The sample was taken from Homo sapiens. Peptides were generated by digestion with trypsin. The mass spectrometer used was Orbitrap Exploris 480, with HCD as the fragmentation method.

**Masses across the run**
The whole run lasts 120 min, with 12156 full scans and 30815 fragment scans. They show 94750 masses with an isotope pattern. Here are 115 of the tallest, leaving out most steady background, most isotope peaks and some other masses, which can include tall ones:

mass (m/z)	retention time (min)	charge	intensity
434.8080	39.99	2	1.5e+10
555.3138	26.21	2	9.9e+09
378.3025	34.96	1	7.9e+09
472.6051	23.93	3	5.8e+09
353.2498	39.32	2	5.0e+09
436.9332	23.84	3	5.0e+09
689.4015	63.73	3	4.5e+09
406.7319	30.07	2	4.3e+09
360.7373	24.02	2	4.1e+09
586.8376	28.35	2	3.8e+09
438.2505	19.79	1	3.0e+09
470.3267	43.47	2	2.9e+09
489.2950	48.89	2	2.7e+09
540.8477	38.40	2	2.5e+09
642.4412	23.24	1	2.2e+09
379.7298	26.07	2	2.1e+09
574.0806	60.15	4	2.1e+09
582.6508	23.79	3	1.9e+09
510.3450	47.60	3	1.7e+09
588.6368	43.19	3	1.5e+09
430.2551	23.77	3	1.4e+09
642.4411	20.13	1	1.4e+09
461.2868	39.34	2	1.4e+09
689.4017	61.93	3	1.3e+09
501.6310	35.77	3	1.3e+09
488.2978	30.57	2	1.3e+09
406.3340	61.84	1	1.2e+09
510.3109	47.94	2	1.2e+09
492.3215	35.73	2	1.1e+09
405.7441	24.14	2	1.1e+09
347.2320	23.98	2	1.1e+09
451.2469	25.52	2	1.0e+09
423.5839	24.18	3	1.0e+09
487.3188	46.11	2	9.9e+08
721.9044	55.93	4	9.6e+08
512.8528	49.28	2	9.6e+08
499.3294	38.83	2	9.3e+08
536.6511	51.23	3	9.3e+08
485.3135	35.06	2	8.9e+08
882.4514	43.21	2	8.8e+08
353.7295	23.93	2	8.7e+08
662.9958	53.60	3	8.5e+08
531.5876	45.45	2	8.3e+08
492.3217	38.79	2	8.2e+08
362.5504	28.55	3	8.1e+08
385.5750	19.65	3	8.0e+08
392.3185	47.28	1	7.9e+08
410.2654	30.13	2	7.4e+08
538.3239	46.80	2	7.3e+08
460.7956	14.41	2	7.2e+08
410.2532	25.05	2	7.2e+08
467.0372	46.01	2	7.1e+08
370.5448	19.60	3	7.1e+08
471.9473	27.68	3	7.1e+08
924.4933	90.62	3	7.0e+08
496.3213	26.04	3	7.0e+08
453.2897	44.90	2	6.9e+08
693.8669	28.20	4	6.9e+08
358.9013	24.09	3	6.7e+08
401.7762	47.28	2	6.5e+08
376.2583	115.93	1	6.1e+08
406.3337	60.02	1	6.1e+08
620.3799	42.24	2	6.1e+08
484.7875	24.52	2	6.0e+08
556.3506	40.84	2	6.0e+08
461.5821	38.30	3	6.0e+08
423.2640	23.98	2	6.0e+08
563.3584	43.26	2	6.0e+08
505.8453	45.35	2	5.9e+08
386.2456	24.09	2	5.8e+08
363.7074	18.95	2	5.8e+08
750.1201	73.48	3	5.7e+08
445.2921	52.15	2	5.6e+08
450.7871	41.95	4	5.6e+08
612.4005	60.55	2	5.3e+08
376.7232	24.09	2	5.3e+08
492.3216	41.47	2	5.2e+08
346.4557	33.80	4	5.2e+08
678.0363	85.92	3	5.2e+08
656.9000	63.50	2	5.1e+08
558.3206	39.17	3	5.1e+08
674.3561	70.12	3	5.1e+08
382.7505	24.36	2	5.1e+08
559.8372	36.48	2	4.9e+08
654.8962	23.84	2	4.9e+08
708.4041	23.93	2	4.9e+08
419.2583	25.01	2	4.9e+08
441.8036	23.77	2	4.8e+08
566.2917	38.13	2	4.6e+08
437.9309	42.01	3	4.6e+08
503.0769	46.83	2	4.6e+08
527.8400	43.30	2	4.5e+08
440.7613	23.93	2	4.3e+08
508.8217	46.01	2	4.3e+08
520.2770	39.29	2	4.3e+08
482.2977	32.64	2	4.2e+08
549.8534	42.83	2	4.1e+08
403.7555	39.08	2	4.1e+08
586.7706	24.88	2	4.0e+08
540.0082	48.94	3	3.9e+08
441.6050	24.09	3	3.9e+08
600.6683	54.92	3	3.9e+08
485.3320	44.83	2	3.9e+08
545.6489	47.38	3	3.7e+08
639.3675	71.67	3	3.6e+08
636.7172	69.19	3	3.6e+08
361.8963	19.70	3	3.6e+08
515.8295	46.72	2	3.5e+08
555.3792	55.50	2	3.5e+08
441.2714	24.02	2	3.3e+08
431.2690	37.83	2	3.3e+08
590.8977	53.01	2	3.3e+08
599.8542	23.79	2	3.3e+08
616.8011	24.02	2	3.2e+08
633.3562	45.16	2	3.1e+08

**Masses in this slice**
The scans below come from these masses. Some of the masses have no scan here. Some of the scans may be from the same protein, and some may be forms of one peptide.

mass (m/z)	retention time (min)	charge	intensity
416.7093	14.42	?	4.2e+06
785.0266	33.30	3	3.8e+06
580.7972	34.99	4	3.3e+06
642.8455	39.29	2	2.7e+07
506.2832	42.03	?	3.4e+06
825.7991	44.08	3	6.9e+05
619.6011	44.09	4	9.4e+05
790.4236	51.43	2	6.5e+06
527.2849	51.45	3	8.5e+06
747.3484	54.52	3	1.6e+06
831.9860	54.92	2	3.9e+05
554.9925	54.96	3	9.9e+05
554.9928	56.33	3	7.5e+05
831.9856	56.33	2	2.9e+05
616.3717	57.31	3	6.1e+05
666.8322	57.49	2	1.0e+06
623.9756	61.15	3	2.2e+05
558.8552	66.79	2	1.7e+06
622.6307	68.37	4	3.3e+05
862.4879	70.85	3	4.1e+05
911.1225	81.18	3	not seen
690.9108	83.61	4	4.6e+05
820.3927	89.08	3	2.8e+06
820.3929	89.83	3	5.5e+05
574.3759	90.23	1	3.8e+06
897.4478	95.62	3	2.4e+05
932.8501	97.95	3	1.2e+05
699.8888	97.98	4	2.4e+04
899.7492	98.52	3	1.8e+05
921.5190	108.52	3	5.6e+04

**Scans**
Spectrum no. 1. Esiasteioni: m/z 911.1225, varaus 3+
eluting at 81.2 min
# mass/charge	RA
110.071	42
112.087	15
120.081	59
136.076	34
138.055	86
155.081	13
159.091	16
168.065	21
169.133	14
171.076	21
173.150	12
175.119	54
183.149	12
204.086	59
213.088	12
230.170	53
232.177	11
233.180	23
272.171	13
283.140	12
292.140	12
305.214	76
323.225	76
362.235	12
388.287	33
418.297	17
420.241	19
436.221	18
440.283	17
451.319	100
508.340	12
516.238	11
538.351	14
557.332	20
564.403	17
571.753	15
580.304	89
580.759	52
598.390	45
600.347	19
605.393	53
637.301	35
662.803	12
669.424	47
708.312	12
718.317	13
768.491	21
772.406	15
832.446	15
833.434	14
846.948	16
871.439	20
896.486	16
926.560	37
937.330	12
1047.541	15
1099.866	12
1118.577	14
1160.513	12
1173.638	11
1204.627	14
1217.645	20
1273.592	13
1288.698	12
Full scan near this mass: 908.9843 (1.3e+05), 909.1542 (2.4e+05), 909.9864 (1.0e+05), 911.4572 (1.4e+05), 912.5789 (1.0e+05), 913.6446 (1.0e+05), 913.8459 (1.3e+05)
Proposed sequence: [TMTpro]-GW[Dioxidation]GPHC[Carbamidomethyl]EIC[Carbamidomethyl]PFQGTVAFK[TMTpro] (90%)
From: Fibrillin-1 (FBN1, P35555)
Ions assigned: y(1)+ (451.319); b(2)+ (580.304); cleaved tag (305.214); imm(F) (120.081); b(7)++ (580.759); y(3)+ (669.424); y(2)+ (598.390); imm(H) (110.071); y(6)+ (926.560); b(8)++ (637.301); y(4)+ (768.491); b(5)+ (871.439); b(5)++ (436.221); imm(W) (159.091); b(7)-H2O++ (571.753); b(8)+ (1273.592); b(1)+ (362.235); b(7)+ (1160.513); b(9)-H2O++ (708.312); int. GPH (292.140); b(6)++ (516.238)

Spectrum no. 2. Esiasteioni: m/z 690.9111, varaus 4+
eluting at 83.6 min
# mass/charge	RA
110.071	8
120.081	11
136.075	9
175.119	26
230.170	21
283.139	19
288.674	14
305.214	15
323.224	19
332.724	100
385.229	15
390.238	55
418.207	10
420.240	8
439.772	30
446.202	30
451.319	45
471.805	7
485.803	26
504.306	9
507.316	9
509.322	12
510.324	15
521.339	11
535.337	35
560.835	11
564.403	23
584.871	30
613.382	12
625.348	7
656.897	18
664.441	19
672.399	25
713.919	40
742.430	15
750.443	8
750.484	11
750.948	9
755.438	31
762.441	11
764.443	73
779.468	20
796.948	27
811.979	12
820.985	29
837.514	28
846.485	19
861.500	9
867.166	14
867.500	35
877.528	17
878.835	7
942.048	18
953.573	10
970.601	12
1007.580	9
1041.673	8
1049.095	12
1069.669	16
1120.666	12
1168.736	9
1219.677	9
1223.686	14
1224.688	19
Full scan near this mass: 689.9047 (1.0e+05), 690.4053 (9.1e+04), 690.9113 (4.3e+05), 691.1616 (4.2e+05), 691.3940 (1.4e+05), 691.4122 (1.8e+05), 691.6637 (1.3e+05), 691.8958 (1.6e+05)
Proposed sequence: [TMTpro]-DRLPLAVVGSNTIIEVN[Deamidated]GK[TMTpro]R (99%)
From: Septin-7 (SEPTIN7, Q16181)
Ions assigned: y(3)++ (332.724); b(12)++ (764.443); y(4)++ (390.238); b(11)++ (713.919); b(7)++ (535.337); b(12)-H2O++ (755.438); b(8)++ (584.871); y(5)++ (439.772); b(13)++ (820.985); y(12)++ (796.948); b(6)++ (485.803); y(1)+ (175.119); b(3)-NH3+ (672.399); y(4)+ (779.468); y(3)+ (664.441); y(13)++ (846.485); b(15)++ (942.048); b(10)++ (656.897); b(14)++ (877.528); b(7)+ (1069.669); b(4)-NH3++ (385.229); cleaved tag (305.214); b(2)++ (288.674); y(7)+ (1120.666); b(6)+ (970.601); b(9)++ (613.382); b(17)++ (1049.095); b(13)-H2O++ (811.979); y(7)++ (560.835); y(4)-NH3+ (762.441); b(6)-NH3+ (953.573); y(6)+ (1007.580); b(8)+ (1168.736); a(7)+ (1041.673); b(1)+ (420.240)

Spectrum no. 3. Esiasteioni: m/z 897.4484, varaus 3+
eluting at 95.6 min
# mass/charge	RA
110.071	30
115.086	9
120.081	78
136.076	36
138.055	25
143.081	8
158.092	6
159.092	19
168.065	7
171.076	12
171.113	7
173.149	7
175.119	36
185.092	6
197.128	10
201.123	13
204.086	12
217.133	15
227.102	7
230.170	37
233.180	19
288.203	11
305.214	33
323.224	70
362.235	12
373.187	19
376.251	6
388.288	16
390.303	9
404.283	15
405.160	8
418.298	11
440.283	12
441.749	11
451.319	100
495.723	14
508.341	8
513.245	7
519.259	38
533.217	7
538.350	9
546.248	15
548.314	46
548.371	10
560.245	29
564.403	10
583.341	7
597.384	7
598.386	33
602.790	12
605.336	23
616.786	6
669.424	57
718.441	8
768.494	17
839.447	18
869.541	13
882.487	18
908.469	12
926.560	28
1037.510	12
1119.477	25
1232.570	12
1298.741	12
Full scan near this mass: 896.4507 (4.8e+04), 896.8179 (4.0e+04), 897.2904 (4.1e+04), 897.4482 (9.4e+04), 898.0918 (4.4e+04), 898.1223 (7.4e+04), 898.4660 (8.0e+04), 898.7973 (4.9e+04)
Against scan 1, the neutral mass is about 41.02 Da lighter. The peaks in common include that scan's b(1)+, y(1)+, y(2)+, y(3)+, y(4)+ and y(6)+. Moved by the same mass, divided by the ion's charge: that scan's b(6)++ to 495.723, b(7)+ to 1119.477, b(7)++ to 560.245, b(8)+ to 1232.570, b(8)++ to 616.786.
Proposed sequence: [TMTpro]-GWGPHC[Trioxidation]EIC[Carbamidomethyl]PFQGTVAFK[TMTpro] (90%)
From: Fibrillin-1 (FBN1, P35555)
Ions assigned: y(1)+ (451.319); imm(F) (120.081); y(3)+ (669.424); b(2)+ (548.314); cleaved tag (305.214); y(2)+ (598.386); imm(H) (110.071); b(7)++ (560.245); y(6)+ (926.560); b(7)+ (1119.477); b(3)+ (605.336); int. PFQ (373.187); imm(W) (159.092); b(5)+ (839.447); y(4)+ (768.494); b(6)++ (495.723); y(5)+ (869.541); int. TV (201.123); y(9)+ (1298.741); b(1)+ (362.235); b(8)+ (1232.570); int. C[Carbamidomethyl]PF (405.160); int. C[Carbamidomethyl]PFQ (533.217); int. VA (171.113); b(8)++ (616.786)

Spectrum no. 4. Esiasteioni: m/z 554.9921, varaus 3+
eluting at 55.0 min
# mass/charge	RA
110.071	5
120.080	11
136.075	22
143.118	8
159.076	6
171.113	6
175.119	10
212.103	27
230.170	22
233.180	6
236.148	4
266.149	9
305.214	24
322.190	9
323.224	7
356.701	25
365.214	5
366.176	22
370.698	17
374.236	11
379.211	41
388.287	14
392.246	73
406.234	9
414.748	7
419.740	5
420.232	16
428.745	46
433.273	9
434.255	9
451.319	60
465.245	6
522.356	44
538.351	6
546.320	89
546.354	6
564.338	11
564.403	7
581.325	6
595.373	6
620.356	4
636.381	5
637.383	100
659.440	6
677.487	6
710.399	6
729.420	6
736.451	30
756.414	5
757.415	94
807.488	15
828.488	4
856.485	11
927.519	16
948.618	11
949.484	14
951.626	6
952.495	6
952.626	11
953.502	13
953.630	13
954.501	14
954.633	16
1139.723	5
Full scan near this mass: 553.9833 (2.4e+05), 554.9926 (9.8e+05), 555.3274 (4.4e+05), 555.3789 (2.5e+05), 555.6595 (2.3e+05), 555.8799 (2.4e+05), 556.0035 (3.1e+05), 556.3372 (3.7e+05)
Proposed sequence: [TMTpro]-SPGPNVAVN[Deamidated]AK[TMTpro] (99%)
From: Basement membrane-specific heparan sulfate proteoglycan core protein (HSPG2, P98160)
Ions assigned: y(3)+ (637.383); b(5)+ (757.415); b(3)+ (546.320); b(1)+ (392.246); y(1)+ (451.319); y(2)+ (522.356); y(4)+ (736.451); int. PN (212.103); cleaved tag (305.214); int. PGPN (366.176); b(7)+ (927.519); y(5)+ (807.488); b(6)+ (856.485); int. VA-CO (143.118); int. PGPNV (465.245); a(5)+ (729.420); int. VA (171.113); a(6)+ (828.488); y(3)-NH3+ (620.356)

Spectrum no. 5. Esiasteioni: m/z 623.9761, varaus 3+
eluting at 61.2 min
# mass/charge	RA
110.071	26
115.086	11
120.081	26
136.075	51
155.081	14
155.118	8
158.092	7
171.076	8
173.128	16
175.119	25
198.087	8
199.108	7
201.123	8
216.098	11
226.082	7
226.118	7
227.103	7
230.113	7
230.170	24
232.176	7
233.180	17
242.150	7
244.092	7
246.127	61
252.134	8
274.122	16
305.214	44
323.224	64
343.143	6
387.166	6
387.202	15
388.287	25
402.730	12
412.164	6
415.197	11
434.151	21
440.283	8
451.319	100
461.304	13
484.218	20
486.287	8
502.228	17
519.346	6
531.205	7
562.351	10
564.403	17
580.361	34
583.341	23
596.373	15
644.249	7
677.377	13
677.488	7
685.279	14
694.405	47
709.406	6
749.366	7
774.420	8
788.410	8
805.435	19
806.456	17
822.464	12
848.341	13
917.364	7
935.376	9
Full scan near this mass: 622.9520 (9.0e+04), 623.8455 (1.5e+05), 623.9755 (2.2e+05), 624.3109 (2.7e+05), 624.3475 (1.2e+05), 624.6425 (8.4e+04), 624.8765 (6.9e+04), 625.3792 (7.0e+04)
Proposed sequence: C[Carbamidomethyl]IC[Carbamidomethyl]PPGYSLQNEK[TMTpro] (99%)
From: Fibrillin-1 (FBN1, P35555)
Ions assigned: y(1)+ (451.319); a(2)+ (246.127); imm(Y) (136.075); y(3)+ (694.405); cleaved tag (305.214); y(2)+ (580.361); b(3)+ (434.151); y(4)-NH3+ (805.435); int. PPGYS (502.228); int. SL-CO (173.128); b(2)+ (274.122); b(6)+ (685.279); int. PG (155.081); y(3)-NH3+ (677.377); b(7)+ (848.341); y(4)-H2O++ (402.730); y(4)+ (822.464); int. NE-CO (216.098); int. PPGY (415.197); y(2)-H2O+ (562.351); b(8)+ (935.376); int. SL (201.123); int. PPG (252.134); int. NE-H2O (226.082); int. LQ (242.150); b(8)-H2O+ (917.364); b(4)+ (531.205); int. NE (244.092); int. C[Carbamidomethyl]PPG (412.164)

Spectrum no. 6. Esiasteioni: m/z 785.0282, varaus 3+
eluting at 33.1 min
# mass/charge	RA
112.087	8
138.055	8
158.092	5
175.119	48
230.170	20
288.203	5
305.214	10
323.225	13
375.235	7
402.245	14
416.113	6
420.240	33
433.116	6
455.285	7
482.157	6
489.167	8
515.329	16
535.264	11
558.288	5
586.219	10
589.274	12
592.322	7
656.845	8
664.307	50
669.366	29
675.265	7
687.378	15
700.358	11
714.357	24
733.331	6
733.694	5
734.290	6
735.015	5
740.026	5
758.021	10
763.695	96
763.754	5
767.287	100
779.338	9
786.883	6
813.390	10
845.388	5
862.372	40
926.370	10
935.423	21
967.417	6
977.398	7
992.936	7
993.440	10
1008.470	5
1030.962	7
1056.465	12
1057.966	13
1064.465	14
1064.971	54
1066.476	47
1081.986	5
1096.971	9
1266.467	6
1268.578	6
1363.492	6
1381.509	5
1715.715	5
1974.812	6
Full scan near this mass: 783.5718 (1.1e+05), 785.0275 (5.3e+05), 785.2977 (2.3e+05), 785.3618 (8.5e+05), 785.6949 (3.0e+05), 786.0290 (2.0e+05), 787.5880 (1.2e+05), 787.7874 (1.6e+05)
Proposed sequence: [TMTpro]-DGK[TMTpro]NC[Carbamidomethyl]EDM[Oxidation]DEC[Carbamidomethyl]SIR (99%)
From: Fibrillin-1 (FBN1, P35555)
Ions assigned: precursor-CH4SO+++ (763.695); y(5)+ (664.307); y(1)+ (175.119); y(7)-CH4SO+ (862.372); b(1)+ (420.240); b(7)++ (714.357); y(13)-CH4SO++ (935.423); y(4)+ (535.264); cleaved tag (305.214); y(7)+ (926.370); y(6)+ (779.338); imm(R-NH3) (112.087); b(6)++ (656.845); b(5)++ (592.322); y(8)-CH4SO+ (977.398); y(3)+ (375.235); b(3)++ (455.285); y(13)++ (967.417); y(10)-CH4SO+ (1266.467); b(9)++ (845.388); y(1)-NH3+ (158.092); y(2)+ (288.203)

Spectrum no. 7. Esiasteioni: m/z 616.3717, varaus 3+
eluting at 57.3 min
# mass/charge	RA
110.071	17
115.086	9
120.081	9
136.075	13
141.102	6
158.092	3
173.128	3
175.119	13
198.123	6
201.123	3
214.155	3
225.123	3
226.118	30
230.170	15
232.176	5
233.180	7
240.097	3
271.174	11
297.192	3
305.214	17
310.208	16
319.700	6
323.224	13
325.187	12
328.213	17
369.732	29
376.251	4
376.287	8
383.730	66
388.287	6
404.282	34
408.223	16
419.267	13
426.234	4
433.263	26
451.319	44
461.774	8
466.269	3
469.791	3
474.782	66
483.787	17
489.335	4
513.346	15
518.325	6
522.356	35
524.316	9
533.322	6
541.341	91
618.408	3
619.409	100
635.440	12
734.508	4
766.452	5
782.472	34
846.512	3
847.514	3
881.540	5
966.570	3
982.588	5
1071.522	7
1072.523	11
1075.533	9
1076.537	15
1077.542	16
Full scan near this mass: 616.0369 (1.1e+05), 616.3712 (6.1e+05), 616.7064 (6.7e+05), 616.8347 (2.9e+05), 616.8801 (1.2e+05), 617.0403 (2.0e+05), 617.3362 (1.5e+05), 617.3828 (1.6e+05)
Proposed sequence: [TMTpro]-VHPQVTVYPAK[TMTpro] (99%)
From: HLA class II histocompatibility antigen, DR beta 3 chain (HLA-DRB3, P79483)
Ions assigned: y(3)+ (619.409); b(2)+ (541.341); b(4)++ (383.730); b(6)-H2O++ (474.782); y(1)+ (451.319); y(2)+ (522.356); y(4)+ (782.472); b(1)+ (404.282); int. PQ (226.118); b(5)++ (433.263); cleaved tag (305.214); b(6)++ (483.787); imm(H) (110.071); y(3)++ (310.208); a(2)+ (513.346); imm(Y) (136.075); int. PQV (325.187); b(2)++ (271.174); b(7)-H2O++ (524.316); a(1)+ (376.287); b(7)++ (533.322); b(3)++ (319.700); int. PQ-CO (198.123); y(6)+ (982.588); b(4)+ (766.452); y(5)+ (881.540); int. PQVT (426.234); b(5)-H2O+ (847.514); int. VT-CO (173.128); b(6)+ (966.570); int. VT (201.123)

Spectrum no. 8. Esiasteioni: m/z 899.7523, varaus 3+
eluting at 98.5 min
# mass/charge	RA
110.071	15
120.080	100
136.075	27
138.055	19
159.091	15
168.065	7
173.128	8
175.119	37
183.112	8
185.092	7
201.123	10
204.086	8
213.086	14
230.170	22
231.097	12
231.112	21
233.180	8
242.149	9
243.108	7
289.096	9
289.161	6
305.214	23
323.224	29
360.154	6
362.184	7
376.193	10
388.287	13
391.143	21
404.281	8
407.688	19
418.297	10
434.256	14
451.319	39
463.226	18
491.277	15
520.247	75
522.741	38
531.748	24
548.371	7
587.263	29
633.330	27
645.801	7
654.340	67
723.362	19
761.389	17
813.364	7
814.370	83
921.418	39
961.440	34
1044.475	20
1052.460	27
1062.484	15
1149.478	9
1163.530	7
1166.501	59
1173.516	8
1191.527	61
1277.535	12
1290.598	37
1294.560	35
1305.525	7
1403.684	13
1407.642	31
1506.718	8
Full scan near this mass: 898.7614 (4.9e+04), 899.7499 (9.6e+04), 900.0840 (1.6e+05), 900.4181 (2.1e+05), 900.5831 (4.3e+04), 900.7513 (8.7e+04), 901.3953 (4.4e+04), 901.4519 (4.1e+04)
Proposed sequence: [TMTpro]-EGYC[Carbamidomethyl]FTEVLQNMC[Carbamidomethyl]QIGSSNR (99%)
From: Fibrillin-1 (FBN1, P35555)
Ions assigned: imm(F) (120.080); b(4)+ (814.370); y(5)+ (520.247); b(3)+ (654.340); b(7)+ (1191.527); y(10)+ (1166.501); y(8)+ (921.418); y(1)+ (175.119); b(8)+ (1290.598); y(11)+ (1294.560); b(5)+ (961.440); y(12)+ (1407.642); y(9)+ (1052.460); y(6)+ (633.330); imm(Y) (136.075); cleaved tag (305.214); b(6)-H2O+ (1044.475); y(4)+ (463.226); y(7)+ (761.389); b(2)+ (491.277); b(6)+ (1062.484); b(1)+ (434.256); int. TE-H2O (213.086); b(9)+ (1403.684); y(11)-NH3+ (1277.535); int. TE (231.097); y(3)+ (376.193); int. C[Carbamidomethyl]Q (289.096); int. LQ (242.149); y(10)-NH3+ (1149.478); b(7)-H2O+ (1173.516); y(13)+ (1506.718); int. QN (243.108); a(7)+ (1163.530); y(2)+ (289.161)

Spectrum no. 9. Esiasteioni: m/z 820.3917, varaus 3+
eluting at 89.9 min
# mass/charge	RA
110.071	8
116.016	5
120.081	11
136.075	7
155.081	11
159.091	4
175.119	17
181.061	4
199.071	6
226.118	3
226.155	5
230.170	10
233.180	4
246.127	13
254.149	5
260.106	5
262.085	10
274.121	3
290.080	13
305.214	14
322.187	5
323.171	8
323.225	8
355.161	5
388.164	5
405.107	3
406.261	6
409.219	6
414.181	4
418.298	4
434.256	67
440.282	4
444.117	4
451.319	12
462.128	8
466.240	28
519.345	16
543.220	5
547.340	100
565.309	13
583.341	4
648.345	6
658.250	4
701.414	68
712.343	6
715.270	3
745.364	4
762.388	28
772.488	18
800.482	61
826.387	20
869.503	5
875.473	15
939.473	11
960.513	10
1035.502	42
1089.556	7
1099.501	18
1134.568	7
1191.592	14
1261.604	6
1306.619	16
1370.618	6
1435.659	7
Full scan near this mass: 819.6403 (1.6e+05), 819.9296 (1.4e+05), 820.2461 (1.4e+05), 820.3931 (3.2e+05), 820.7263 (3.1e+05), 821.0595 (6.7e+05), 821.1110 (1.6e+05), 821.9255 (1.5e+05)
Proposed sequence: [TMTpro]-EIPGVC[Carbamidomethyl]EN[Deamidated]GVC[Carbamidomethyl]INM[Oxidation]VGSFR (95%)
From: Fibrillin-1 (FBN1, P35555)
Ions assigned: b(2)+ (547.340); b(4)+ (701.414); b(1)+ (434.256); b(5)+ (800.482); y(9)-CH4SO+ (1035.502); y(7)-CH4SO+ (762.388); y(4)+ (466.240); y(7)+ (826.387); y(9)+ (1099.501); a(5)+ (772.488); y(1)+ (175.119); a(2)+ (519.345); y(12)-CH4SO+ (1306.619); y(8)-CH4SO+ (875.473); y(11)-CH4SO+ (1191.592); cleaved tag (305.214); int. C[Carbamidomethyl]I-CO (246.127); int. C[Carbamidomethyl]E (290.080); y(5)+ (565.309); int. PG (155.081); imm(F) (120.081); y(8)+ (939.473); int. NM[Oxidation] (262.085); b(6)+ (960.513); int. C[Carbamidomethyl]EN[Deamidated]G (462.128); b(7)+ (1089.556); y(10)-CH4SO+ (1134.568); y(13)-CH4SO+ (1435.659); a(1)+ (406.261); y(6)+ (712.343); b(9)+ (1261.604); y(6)-CH4SO+ (648.345); y(3)+ (409.219); y(12)+ (1370.618); y(2)+ (322.187); int. VC[Carbamidomethyl] (260.106); int. PGVC[Carbamidomethyl]E (543.220); int. PGV (254.149); int. C[Carbamidomethyl]IN (388.164); int. PGVC[Carbamidomethyl] (414.181); int. PGVC[Carbamidomethyl]EN[Deamidated] (658.250); int. C[Carbamidomethyl]EN[Deamidated] (405.107); int. C[Carbamidomethyl]I (274.121)

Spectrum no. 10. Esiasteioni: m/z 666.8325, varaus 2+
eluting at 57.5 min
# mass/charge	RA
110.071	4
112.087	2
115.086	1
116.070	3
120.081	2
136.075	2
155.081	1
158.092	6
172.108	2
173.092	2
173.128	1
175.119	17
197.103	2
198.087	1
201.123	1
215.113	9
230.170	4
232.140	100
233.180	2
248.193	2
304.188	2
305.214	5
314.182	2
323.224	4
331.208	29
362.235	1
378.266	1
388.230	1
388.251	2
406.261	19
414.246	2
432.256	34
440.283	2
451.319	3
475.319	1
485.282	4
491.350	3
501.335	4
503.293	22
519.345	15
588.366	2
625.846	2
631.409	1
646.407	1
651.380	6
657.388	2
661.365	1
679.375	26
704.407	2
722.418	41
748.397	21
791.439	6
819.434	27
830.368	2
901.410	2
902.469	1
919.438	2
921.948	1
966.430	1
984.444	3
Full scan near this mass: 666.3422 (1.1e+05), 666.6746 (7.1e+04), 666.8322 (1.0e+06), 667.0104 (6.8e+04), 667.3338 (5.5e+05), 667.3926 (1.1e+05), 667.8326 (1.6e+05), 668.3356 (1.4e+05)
Proposed sequence: [TMTpro]-TLC[Carbamidomethyl]C[Trioxidation]ATVGR (90%)
From: Fibrillin-1 (FBN1, P35555)
Ions assigned: y(2)+ (232.140); y(4)+ (432.256); y(3)+ (331.208); b(3)+ (679.375); y(5)+ (503.293); b(1)+ (406.261); y(1)+ (175.119); b(2)+ (519.345); y(2)-NH3+ (215.113); a(3)+ (651.380); y(1)-NH3+ (158.092); cleaved tag (305.214); y(5)-H2O+ (485.282); b(2)-H2O+ (501.335); b(6)-H2O+ (984.444); a(2)+ (491.350); b(4)+ (830.368); int. AT (173.092); y(4)-H2O+ (414.246); y(3)-NH3+ (314.182); imm(R-NH3) (112.087); b(5)+ (901.410); a(1)+ (378.266); int. TV-CO (173.128); int. TV (201.123); b(3)-H2O+ (661.365); int. AT-H2O (155.081)

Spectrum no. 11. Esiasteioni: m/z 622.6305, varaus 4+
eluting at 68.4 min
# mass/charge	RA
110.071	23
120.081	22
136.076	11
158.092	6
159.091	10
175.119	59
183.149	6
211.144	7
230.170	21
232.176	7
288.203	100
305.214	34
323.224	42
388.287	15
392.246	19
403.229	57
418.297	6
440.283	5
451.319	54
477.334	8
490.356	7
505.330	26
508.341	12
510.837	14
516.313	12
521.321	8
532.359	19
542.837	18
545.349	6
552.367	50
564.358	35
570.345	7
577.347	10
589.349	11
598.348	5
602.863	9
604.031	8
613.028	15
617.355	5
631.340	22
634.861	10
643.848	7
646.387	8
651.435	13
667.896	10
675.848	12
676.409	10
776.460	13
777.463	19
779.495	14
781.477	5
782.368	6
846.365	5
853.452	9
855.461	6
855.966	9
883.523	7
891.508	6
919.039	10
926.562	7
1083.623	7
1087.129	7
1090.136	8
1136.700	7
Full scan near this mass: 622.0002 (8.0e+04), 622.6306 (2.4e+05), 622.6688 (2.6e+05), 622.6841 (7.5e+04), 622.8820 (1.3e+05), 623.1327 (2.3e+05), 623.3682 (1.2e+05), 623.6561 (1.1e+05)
Proposed sequence: [TMTpro]-RGQC[Carbamidomethyl]IK[TMTpro]PLFGAVTK[TMTpro] (99%)
From: Fibrillin-1 (FBN1, P35555)
Ions assigned: y(1)+ (451.319); y(2)+ (552.367); cleaved tag (305.214); imm(F) (120.081); b(11)+++ (613.028); y(5)+ (779.495); y(3)+ (651.435); b(10)+++ (589.349); b(6)-NH3++ (667.896); b(6)++ (676.409); b(11)++ (919.039); b(8)+++ (521.321); b(10)++ (883.523); y(6)+ (926.562); b(9)+++ (570.345); y(8)+ (1136.700); b(8)++ (781.477)

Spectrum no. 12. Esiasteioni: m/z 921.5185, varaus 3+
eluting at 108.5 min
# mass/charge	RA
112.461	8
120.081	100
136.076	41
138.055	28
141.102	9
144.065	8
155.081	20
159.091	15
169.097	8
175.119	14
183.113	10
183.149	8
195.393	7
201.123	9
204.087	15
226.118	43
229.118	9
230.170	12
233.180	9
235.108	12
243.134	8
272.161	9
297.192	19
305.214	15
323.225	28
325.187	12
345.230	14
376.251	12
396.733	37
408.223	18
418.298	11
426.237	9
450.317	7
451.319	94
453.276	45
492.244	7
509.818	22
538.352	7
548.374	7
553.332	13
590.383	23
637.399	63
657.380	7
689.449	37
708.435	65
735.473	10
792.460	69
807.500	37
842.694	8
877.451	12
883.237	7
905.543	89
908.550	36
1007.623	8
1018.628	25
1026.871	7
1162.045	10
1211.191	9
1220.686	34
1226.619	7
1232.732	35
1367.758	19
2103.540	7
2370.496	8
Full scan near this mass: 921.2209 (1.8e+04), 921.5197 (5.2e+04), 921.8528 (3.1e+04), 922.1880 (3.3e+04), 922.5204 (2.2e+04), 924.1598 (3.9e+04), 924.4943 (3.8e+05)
Proposed sequence: [TMTpro]-ATLVCLISDFYPGAVTVAWK[TMTpro] (99%)
From: Immunoglobulin lambda constant 2 (IGLC2, P0DOY2) (or a close relative)
Ions assigned: imm(F) (120.081); y(1)+ (451.319); b(6)+ (905.543); b(5)+ (792.460); y(3)+ (708.435); y(2)+ (637.399); int. PGA (226.118); imm(Y) (136.076); b(4)+ (689.449); y(4)+ (807.500); y(5)+ (908.550); y(9)+ (1232.732); b(9)+ (1220.686); b(7)+ (1018.628); b(3)+ (590.383); int. PG (155.081); b(10)+ (1367.758); imm(W) (159.091); cleaved tag (305.214); b(1)+ (376.251); int. PGAV (325.187); int. IS-H2O (183.113); int. IS (201.123); int. AVT (272.161); int. PGAVT (426.237); y(6)+ (1007.623)

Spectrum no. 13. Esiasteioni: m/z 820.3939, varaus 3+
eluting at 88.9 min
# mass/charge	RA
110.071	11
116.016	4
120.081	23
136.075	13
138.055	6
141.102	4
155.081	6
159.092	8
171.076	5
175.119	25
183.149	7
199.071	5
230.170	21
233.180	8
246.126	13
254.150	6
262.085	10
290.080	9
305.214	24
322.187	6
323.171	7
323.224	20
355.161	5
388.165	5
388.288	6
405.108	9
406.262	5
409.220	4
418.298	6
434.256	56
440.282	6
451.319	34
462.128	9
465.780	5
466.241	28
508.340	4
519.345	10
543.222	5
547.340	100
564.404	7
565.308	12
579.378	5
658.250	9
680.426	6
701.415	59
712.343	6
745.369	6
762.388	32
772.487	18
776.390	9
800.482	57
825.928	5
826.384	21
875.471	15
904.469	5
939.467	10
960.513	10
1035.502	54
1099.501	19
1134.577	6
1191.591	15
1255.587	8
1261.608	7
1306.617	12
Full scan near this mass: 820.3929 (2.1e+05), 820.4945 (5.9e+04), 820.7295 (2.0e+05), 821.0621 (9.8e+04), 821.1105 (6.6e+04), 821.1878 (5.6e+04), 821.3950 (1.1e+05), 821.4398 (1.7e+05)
Same precursor as scan 9. Recurring here: scan 9's y(2)+, y(3)+, y(4)+, y(5)+, y(6)+, y(7)+, y(8)+ and y(9)+.
Proposed sequence: [TMTpro]-EIPGVC[Carbamidomethyl]EN[Deamidated]GVC[Carbamidomethyl]INM[Oxidation]VGSFR (90%)
From: Fibrillin-1 (FBN1, P35555)
Ions assigned: b(2)+ (547.340); b(4)+ (701.415); b(5)+ (800.482); b(1)+ (434.256); y(9)-CH4SO+ (1035.502); y(7)-CH4SO+ (762.388); y(4)+ (466.241); y(1)+ (175.119); cleaved tag (305.214); imm(F) (120.081); y(7)+ (826.384); y(9)+ (1099.501); a(5)+ (772.487); y(11)-CH4SO+ (1191.591); y(8)-CH4SO+ (875.471); y(5)+ (565.308); y(12)-CH4SO+ (1306.617); int. NM[Oxidation] (262.085); y(8)+ (939.467); b(6)+ (960.513); a(2)+ (519.345); int. C[Carbamidomethyl]EN[Deamidated] (405.108); int. PGVC[Carbamidomethyl]EN[Deamidated] (658.250); int. C[Carbamidomethyl]E (290.080); int. C[Carbamidomethyl]EN[Deamidated]G (462.128); y(11)+ (1255.587); b(9)+ (1261.608); int. PG (155.081); y(2)+ (322.187); int. PGV (254.150); y(10)-CH4SO+ (1134.577); y(6)+ (712.343); int. C[Carbamidomethyl]IN (388.165); a(1)+ (406.262); int. PGVC[Carbamidomethyl]E (543.222); y(3)+ (409.220)

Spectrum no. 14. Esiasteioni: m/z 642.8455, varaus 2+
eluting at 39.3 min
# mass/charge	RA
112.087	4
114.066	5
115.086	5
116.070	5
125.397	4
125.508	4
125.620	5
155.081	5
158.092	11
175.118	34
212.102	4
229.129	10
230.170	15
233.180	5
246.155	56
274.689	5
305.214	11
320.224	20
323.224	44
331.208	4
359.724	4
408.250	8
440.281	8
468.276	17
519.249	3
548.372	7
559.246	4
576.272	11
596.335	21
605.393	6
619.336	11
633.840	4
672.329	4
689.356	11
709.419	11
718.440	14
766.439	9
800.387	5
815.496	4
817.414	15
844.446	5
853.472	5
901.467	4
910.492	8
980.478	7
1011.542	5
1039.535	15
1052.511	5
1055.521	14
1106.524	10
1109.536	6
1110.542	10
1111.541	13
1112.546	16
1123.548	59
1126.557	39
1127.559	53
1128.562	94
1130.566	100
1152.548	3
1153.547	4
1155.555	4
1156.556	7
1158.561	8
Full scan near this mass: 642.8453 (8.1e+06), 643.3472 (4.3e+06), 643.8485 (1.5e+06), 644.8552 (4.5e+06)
Proposed sequence: [TMTpro]-YQLGSGEAR (99%)
From: Basement membrane-specific heparan sulfate proteoglycan core protein (HSPG2, P98160)
Ions assigned: y(2)+ (246.155); y(1)+ (175.118); b(2)+ (596.335); b(1)+ (468.276); y(8)+ (817.414); b(7)+ (1039.535); y(6)+ (576.272); cleaved tag (305.214); y(7)+ (689.356); y(1)-NH3+ (158.092); b(3)+ (709.419); y(2)-NH3+ (229.129); b(4)+ (766.439); b(6)+ (910.492); a(1)+ (440.281); a(7)+ (1011.542); b(5)+ (853.472); y(8)-NH3+ (800.387); imm(R-NH3) (112.087); y(6)-NH3+ (559.246); precursor-H2O++ (633.840); y(7)-NH3+ (672.329); y(5)+ (519.249)

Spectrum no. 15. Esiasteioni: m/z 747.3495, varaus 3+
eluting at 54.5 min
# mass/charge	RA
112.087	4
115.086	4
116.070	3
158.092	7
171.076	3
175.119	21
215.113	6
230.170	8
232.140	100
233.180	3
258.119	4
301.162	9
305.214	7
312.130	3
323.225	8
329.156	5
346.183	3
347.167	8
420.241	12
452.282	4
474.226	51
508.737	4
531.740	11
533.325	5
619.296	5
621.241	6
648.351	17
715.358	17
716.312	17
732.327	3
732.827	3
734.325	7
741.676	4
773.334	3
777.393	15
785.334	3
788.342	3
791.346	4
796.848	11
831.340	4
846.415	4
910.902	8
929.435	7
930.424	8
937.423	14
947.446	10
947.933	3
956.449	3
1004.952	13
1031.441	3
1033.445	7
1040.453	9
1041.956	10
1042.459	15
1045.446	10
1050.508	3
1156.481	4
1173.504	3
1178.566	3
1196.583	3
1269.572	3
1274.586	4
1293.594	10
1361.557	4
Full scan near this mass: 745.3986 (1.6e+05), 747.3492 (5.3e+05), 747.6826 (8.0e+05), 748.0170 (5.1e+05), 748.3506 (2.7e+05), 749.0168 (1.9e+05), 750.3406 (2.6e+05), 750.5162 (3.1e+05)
Proposed sequence: [TMTpro]-DIDEC[Carbamidomethyl]LQN[Deamidated]GRIC[Carbamidomethyl]NN[Deamidated]GR (98%)
From: Fibrillin-1 (FBN1, P35555)
Ions assigned: y(2)+ (232.140); y(8)++ (474.226); y(1)+ (175.119); b(3)+ (648.351); b(4)+ (777.393); b(5)+ (937.423); b(14)++ (1004.952); b(1)+ (420.241); y(9)++ (531.740); y(13)++ (796.848); y(8)+ (947.446); y(9)-NH3+ (1045.446); b(8)+ (1293.594); y(8)-NH3+ (930.424); y(15)++ (910.902); y(3)+ (347.167); y(1)-NH3+ (158.092); cleaved tag (305.214); y(6)+ (734.325); y(2)-NH3+ (215.113); y(5)+ (621.241); y(3)-H2O+ (329.156); b(2)+ (533.325); precursor-NH3+++ (741.676); imm(R-NH3) (112.087); y(10)-NH3+ (1173.504); y(12)++ isotope (732.827); b(7)+ (1178.566); y(12)++ (732.327); b(6)+ (1050.508); y(13)-NH3++ (788.342)

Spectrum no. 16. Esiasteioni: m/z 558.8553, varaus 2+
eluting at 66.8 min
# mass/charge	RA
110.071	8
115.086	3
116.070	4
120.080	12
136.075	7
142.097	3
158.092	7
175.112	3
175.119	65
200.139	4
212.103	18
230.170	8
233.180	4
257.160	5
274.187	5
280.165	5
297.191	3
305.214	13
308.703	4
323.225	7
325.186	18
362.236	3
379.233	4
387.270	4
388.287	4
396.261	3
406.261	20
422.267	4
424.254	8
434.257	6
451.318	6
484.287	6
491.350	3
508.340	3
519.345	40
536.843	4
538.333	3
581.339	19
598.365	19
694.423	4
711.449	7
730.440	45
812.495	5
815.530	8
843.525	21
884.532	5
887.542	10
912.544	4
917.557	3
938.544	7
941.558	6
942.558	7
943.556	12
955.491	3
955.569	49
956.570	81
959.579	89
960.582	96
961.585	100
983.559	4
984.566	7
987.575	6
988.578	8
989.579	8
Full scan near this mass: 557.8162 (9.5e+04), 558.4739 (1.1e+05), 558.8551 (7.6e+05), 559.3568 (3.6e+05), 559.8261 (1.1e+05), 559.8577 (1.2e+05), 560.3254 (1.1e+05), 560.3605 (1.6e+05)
Proposed sequence: [TMTpro]-TLPNLVR (98%)
From: Stabilin-1 (STAB1, Q9NY15)
Ions assigned: y(1)+ (175.119); b(4)+ (730.440); b(2)+ (519.345); b(5)+ (843.525); b(1)+ (406.261); y(5)+ (598.365); y(5)-NH3+ (581.339); int. LPN (325.186); cleaved tag (305.214); a(5)+ (815.530); int. PNLV (424.254); y(1)-NH3+ (158.092); y(6)+ (711.449); y(4)-NH3+ (484.287); y(2)-NH3+ (257.160); y(2)+ (274.187); y(6)-NH3+ (694.423); y(3)+ (387.270); a(2)+ (491.350)

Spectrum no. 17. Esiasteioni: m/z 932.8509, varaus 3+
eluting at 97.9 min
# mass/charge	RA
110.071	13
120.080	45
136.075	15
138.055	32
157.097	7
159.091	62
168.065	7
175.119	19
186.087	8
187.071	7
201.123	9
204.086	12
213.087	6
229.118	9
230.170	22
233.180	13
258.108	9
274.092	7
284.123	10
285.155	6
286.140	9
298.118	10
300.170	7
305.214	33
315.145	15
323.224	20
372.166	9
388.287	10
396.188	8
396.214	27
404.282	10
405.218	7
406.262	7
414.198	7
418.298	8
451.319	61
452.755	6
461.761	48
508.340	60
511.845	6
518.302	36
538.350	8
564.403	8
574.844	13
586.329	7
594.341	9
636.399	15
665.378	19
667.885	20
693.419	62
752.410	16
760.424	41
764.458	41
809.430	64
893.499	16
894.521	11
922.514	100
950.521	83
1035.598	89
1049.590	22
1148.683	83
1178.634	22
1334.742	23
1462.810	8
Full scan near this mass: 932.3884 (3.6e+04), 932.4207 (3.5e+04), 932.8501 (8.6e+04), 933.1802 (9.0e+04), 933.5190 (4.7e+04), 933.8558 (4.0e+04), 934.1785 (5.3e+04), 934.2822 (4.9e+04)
Proposed sequence: [TMTpro]-TSTASGLLLWQGVEVGEAGQGK[TMTpro] (99%)
From: Basement membrane-specific heparan sulfate proteoglycan core protein (HSPG2, P98160)
Ions assigned: b(7)+ (922.514); b(8)+ (1035.598); b(9)+ (1148.683); y(7)+ (950.521); b(6)+ (809.430); imm(W) (159.091); y(4)+ (693.419); y(1)+ (451.319); y(2)+ (508.340); y(5)+ (764.458); cleaved tag (305.214); y(8)+ (1049.590); y(9)+ (1178.634); b(4)+ (665.378); b(5)+ (752.410); y(6)+ (893.499); y(3)+ (636.399); int. WQ (315.145); a(7)+ (894.521); int. VE-CO (201.123); int. GVE (286.140); int. WQG (372.166); int. GEA (258.108); int. VE (229.118); b(3)+ (594.341); b(11)+ (1462.810); int. QG (186.087); int. LW (300.170); int. QGVE (414.198); int. GV (157.097); int. GE (187.071); b(1)+ (406.262); int. QGV (285.155)

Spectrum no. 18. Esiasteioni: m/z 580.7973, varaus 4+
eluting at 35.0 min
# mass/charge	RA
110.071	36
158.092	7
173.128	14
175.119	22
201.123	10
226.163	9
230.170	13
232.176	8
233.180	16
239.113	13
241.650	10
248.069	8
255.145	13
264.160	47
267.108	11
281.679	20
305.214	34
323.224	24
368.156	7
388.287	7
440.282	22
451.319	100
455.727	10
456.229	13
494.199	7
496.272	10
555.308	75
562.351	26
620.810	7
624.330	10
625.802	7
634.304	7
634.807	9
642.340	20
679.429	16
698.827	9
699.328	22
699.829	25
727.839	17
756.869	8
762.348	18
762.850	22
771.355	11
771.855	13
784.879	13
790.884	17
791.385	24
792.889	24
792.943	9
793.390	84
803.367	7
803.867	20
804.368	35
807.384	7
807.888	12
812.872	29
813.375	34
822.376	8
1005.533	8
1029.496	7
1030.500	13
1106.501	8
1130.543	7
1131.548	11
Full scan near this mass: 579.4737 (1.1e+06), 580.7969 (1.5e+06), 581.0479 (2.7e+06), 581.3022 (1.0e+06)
Proposed sequence: [TMTpro]-SYSC[Carbamidomethyl]QVTHEGSTVEK[TMTpro] (99%)
From: Immunoglobulin lambda constant 2 (IGLC2, P0DOY2) (or a close relative)
Ions assigned: y(1)+ (451.319); b(2)+ (555.308); imm(H) (110.071); cleaved tag (305.214); y(2)-H2O+ (562.351); y(2)-H2O++ (281.679); b(3)+ (642.340); y(3)+ (679.429); b(3)-H2O+ (624.330); y(1)++ (226.163); b(8)++ isotope (634.807); b(9)++ (698.827); int. THE (368.156); b(6)+ (1029.496); b(8)++ (634.304); b(7)+ (1130.543)

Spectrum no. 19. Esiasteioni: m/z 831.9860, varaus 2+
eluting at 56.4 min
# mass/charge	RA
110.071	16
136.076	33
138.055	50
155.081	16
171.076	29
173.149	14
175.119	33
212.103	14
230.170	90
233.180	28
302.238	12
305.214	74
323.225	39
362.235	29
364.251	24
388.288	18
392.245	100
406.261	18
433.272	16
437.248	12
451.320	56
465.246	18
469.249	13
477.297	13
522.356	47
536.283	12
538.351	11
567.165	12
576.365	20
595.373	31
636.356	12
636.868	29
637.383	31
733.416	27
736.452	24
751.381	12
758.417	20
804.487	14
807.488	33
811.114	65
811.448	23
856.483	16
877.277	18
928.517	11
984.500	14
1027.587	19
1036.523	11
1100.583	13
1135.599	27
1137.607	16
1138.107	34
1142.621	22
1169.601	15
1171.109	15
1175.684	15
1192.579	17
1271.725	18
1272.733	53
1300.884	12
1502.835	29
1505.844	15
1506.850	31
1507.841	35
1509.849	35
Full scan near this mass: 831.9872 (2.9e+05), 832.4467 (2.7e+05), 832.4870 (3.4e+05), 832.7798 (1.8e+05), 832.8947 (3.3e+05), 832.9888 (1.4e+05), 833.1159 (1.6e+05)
Same neutral mass as scan 4, in a different charge state. Shared peaks include scan 4's b(1)+, b(6)+, y(1)+, y(2)+, y(3)+, y(4)+ and y(5)+.
Proposed sequence: [TMTpro]-SPGPNVAVN[Deamidated]AK[TMTpro] (99%)
From: Basement membrane-specific heparan sulfate proteoglycan core protein (HSPG2, P98160)
Ions assigned: b(1)+ (392.245); cleaved tag (305.214); y(1)+ (451.320); y(2)+ (522.356); y(5)+ (807.488); y(3)+ (637.383); y(4)+ (736.452); a(1)+ (364.251); int. PGPNV (465.246); y(10)+ (1271.725); b(6)+ (856.483); int. PGPNVA (536.283)

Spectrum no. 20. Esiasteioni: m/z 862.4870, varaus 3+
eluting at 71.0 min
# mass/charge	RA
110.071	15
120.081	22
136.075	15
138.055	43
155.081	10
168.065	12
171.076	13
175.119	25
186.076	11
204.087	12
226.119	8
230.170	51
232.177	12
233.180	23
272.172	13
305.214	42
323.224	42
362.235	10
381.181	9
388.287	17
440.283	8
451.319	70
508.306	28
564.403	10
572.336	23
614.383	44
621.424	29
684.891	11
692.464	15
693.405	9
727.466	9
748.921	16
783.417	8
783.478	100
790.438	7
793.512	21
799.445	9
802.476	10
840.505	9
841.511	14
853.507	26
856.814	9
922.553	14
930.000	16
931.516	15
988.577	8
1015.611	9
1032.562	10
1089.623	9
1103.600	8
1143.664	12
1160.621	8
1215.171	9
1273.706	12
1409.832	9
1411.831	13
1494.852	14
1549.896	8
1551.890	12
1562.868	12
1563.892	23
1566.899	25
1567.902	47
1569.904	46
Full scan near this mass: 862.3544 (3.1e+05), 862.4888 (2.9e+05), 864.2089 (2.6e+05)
Proposed sequence: [TMTpro]-YK[TMTpro]DQPQQTFNIYK[TMTpro] (99%)
From: Stabilin-1 (STAB1, Q9NY15)
Ions assigned: y(1)+ (451.319); y(2)+ (614.383); cleaved tag (305.214); b(3)++ (508.306); b(4)++ (572.336); imm(F) (120.081); b(7)++ (748.921); b(10)++ (930.000); imm(Y) (136.075); y(4)+ (841.511); b(4)+ (1143.664); b(6)++ (684.891); y(6)+ (1089.623); precursor-NH3+++ (856.814); b(3)+ (1015.611); b(8)++ (799.445); y(3)+ (727.466); a(1)+ (440.283); y(5)+ (988.577); b(8)-H2O++ (790.438)

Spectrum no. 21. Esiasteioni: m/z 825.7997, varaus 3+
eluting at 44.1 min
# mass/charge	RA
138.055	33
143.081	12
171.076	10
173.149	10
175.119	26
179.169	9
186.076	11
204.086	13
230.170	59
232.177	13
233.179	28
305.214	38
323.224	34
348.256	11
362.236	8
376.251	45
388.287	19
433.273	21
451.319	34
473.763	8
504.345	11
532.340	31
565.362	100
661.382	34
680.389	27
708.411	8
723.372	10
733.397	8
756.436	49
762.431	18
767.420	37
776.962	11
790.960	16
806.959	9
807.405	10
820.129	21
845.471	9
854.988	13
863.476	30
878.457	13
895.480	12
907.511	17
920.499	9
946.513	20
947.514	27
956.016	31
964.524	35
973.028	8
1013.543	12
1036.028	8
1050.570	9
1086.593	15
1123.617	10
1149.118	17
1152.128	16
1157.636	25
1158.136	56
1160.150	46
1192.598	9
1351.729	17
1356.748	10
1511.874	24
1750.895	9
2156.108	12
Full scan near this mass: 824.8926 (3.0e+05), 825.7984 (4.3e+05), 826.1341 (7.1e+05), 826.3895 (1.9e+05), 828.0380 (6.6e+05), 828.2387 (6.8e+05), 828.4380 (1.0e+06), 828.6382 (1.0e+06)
Proposed sequence: [TMTpro]-AGVETTTPSK[TMTpro]QSN[Deamidated]NK[TMTpro] (99%)
From: Immunoglobulin lambda constant 2 (IGLC2, P0DOY2) (or a close relative)
Ions assigned: y(2)+ (565.362); y(8)++ (756.436); b(1)+ (376.251); cleaved tag (305.214); y(4)+ (767.420); b(7)+ (964.524); y(1)+ (451.319); b(4)+ (661.382); b(3)+ (532.340); b(13)++ (956.016); b(6)+ (863.476); y(3)+ (680.389); int. PSK[TMTpro]QSN[Deamidated] (947.514); y(8)+ (1511.874); b(2)+ (433.273); precursor-NH3+++ (820.129); b(7)-H2O+ (946.513); b(5)+ (762.431); b(10)++ (790.960); y(5)-NH3+ (878.457); b(11)++ (854.988); y(13)-NH3++ (1013.543); y(5)+ (895.480); a(1)+ (348.256); a(3)+ (504.345); y(9)++ (806.959); b(6)-H2O+ (845.471); y(14)++ (1050.570)

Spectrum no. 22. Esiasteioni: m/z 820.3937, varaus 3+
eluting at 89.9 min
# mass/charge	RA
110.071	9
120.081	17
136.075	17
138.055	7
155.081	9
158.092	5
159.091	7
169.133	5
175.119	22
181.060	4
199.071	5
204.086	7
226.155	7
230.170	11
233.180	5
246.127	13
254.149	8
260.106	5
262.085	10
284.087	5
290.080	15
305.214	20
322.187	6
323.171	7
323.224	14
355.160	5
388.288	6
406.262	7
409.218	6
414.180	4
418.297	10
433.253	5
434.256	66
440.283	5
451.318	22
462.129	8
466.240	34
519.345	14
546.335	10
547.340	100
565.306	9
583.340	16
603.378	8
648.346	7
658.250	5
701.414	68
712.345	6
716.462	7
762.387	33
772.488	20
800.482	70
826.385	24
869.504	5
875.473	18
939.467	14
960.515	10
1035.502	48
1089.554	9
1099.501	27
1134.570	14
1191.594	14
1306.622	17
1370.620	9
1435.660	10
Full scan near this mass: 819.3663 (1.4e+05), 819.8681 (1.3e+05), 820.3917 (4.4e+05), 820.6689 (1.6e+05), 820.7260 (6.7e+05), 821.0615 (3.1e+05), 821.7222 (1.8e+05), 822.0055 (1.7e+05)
The same precursor as scan 13. The peaks in common include that scan's y(2)+, y(3)+, y(4)+, y(5)+, y(6)+, y(7)+, y(8)+ and y(9)+.
Proposed sequence: [TMTpro]-EIPGVC[Carbamidomethyl]EN[Deamidated]GVC[Carbamidomethyl]INM[Oxidation]VGSFR (95%)
From: Fibrillin-1 (FBN1, P35555)
Ions assigned: b(2)+ (547.340); b(5)+ (800.482); b(4)+ (701.414); b(1)+ (434.256); y(9)-CH4SO+ (1035.502); y(4)+ (466.240); y(7)-CH4SO+ (762.387); y(9)+ (1099.501); y(7)+ (826.385); y(1)+ (175.119); a(5)+ (772.488); cleaved tag (305.214); y(8)-CH4SO+ (875.473); y(12)-CH4SO+ (1306.622); imm(F) (120.081); int. C[Carbamidomethyl]E (290.080); y(11)-CH4SO+ (1191.594); a(2)+ (519.345); y(10)-CH4SO+ (1134.570); y(8)+ (939.467); int. NM[Oxidation] (262.085); y(13)-CH4SO+ (1435.660); b(6)+ (960.515); y(5)+ (565.306); int. PG (155.081); y(12)+ (1370.620); b(7)+ (1089.554); int. PGV (254.149); int. C[Carbamidomethyl]EN[Deamidated]G (462.129); y(6)-CH4SO+ (648.346); a(1)+ (406.262); y(3)+ (409.218); y(6)+ (712.345); y(2)+ (322.187); int. PGVC[Carbamidomethyl]EN[Deamidated] (658.250); y(1)-NH3+ (158.092); int. VC[Carbamidomethyl] (260.106); int. PGVC[Carbamidomethyl] (414.180)

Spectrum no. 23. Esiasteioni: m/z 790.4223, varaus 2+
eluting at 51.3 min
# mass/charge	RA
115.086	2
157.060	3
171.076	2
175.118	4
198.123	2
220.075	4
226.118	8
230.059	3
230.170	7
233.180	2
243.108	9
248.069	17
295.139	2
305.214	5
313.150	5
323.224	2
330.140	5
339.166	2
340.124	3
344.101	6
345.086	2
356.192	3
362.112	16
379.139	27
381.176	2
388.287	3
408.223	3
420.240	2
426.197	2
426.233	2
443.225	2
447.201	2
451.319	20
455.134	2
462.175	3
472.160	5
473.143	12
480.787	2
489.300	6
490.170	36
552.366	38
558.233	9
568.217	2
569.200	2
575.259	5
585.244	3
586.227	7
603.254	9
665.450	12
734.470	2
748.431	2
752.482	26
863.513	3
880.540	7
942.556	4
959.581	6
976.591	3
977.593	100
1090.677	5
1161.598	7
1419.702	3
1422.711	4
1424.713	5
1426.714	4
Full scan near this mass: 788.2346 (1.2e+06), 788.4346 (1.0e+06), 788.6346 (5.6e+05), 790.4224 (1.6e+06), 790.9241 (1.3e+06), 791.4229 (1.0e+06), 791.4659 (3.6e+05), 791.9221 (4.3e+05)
Proposed sequence: C[Carbamidomethyl]SNQLPQSITK[TMTpro] (99%)
From: Fibrillin-1 (FBN1, P35555)
Ions assigned: y(6)+ (977.593); y(2)+ (552.366); b(4)+ (490.170); y(4)+ (752.482); y(1)+ (451.319); b(2)+ (248.069); b(3)+ (362.112); y(3)+ (665.450); b(4)-NH3+ (473.143); b(5)+ (603.254); int. NQ (243.108); int. PQ (226.118); b(5)-NH3+ (586.227); y(5)+ (880.540); b(3)-H2O+ (344.101); y(6)++ (489.300); y(6)-H2O+ (959.581); a(5)+ (575.259); cleaved tag (305.214); int. PQS (313.150); y(7)+ (1090.677); b(4)-H2O+ (472.160); int. SNQ (330.140); a(2)+ (220.075); y(5)-NH3+ (863.513); b(5)-H2O+ (585.244); b(2)-H2O+ (230.059); int. NQL (356.192); a(4)+ (462.175); int. SNQL (443.225); y(6)-NH3++ (480.787); int. PQS-H2O (295.139); int. PQ-CO (198.123); int. LPQS (426.233); y(4)-H2O+ (734.470); b(3)-NH3+ (345.086)

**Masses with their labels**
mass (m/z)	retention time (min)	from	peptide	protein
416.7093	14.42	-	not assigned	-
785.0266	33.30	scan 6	[TMTpro]-DGK[TMTpro]NC[Carbamidomethyl]EDM[Oxidation]DEC[Carbamidomethyl]SIR	FBN1
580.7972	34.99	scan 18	[TMTpro]-SYSC[Carbamidomethyl]QVTHEGSTVEK[TMTpro]	IGLC2 (or a close relative)
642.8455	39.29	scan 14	[TMTpro]-YQLGSGEAR	HSPG2
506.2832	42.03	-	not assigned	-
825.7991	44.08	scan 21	[TMTpro]-AGVETTTPSK[TMTpro]QSN[Deamidated]NK[TMTpro]	IGLC2 (or a close relative)
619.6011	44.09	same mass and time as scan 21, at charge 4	[TMTpro]-AGVETTTPSK[TMTpro]QSN[Deamidated]NK[TMTpro]	IGLC2 (or a close relative)
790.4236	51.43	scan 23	C[Carbamidomethyl]SNQLPQSITK[TMTpro]	FBN1
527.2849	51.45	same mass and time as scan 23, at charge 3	C[Carbamidomethyl]SNQLPQSITK[TMTpro]	FBN1
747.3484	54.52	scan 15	[TMTpro]-DIDEC[Carbamidomethyl]LQN[Deamidated]GRIC[Carbamidomethyl]NN[Deamidated]GR	FBN1
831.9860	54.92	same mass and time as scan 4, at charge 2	[TMTpro]-SPGPNVAVN[Deamidated]AK[TMTpro]	HSPG2
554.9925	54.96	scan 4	[TMTpro]-SPGPNVAVN[Deamidated]AK[TMTpro]	HSPG2
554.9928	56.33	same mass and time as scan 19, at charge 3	[TMTpro]-SPGPNVAVN[Deamidated]AK[TMTpro]	HSPG2
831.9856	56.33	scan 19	[TMTpro]-SPGPNVAVN[Deamidated]AK[TMTpro]	HSPG2
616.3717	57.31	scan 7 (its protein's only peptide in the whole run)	[TMTpro]-VHPQVTVYPAK[TMTpro]	HLA-DRB3 (rests on one peptide)
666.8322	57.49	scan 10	[TMTpro]-TLC[Carbamidomethyl]C[Trioxidation]ATVGR	FBN1
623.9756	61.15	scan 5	C[Carbamidomethyl]IC[Carbamidomethyl]PPGYSLQNEK[TMTpro]	FBN1
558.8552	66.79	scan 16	[TMTpro]-TLPNLVR	STAB1
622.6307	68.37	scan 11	[TMTpro]-RGQC[Carbamidomethyl]IK[TMTpro]PLFGAVTK[TMTpro]	FBN1
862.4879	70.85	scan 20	[TMTpro]-YK[TMTpro]DQPQQTFNIYK[TMTpro]	STAB1
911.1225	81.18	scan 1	[TMTpro]-GW[Dioxidation]GPHC[Carbamidomethyl]EIC[Carbamidomethyl]PFQGTVAFK[TMTpro]	FBN1
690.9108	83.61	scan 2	[TMTpro]-DRLPLAVVGSNTIIEVN[Deamidated]GK[TMTpro]R	SEPTIN7
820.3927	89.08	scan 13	[TMTpro]-EIPGVC[Carbamidomethyl]EN[Deamidated]GVC[Carbamidomethyl]INM[Oxidation]VGSFR	FBN1
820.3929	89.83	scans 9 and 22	[TMTpro]-EIPGVC[Carbamidomethyl]EN[Deamidated]GVC[Carbamidomethyl]INM[Oxidation]VGSFR	FBN1
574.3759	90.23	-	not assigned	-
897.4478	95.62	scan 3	[TMTpro]-GWGPHC[Trioxidation]EIC[Carbamidomethyl]PFQGTVAFK[TMTpro]	FBN1
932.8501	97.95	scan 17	[TMTpro]-TSTASGLLLWQGVEVGEAGQGK[TMTpro]	HSPG2
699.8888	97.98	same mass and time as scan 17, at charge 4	[TMTpro]-TSTASGLLLWQGVEVGEAGQGK[TMTpro]	HSPG2
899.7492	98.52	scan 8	[TMTpro]-EGYC[Carbamidomethyl]FTEVLQNMC[Carbamidomethyl]QIGSSNR	FBN1
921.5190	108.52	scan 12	[TMTpro]-ATLVCLISDFYPGAVTVAWK[TMTpro]	IGLC2 (or a close relative)

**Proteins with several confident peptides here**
- Scans 1, 3, 5, 6, 8, 9, 10, 11, 13, 15, 22 and 23: 9 peptides of Fibrillin-1 (FBN1, P35555). These scans cover residues 207-215, 345-355, 530-545, 566-579, 667-680, 1772-1790, 1998-2010, 2336-2355 and 2370-2387 of its 2871 residues.
- Scans 4, 14, 17 and 19: 3 peptides of Basement membrane-specific heparan sulfate proteoglycan core protein (HSPG2, P98160). These scans cover residues 4236-4257, 4273-4281 and 4319-4329 of its 4391 residues.
- Scans 12, 18 and 21: 3 peptides of Immunoglobulin lambda constant 2 (IGLC2, P0DOY2). These scans cover residues 24-43, 51-65 and 84-98 of its 106 residues. Each could also come from a close relative.
- Scans 16 and 20: 2 peptides of Stabilin-1 (STAB1, Q9NY15). These scans cover residues 465-477 and 1047-1053 of its 2570 residues.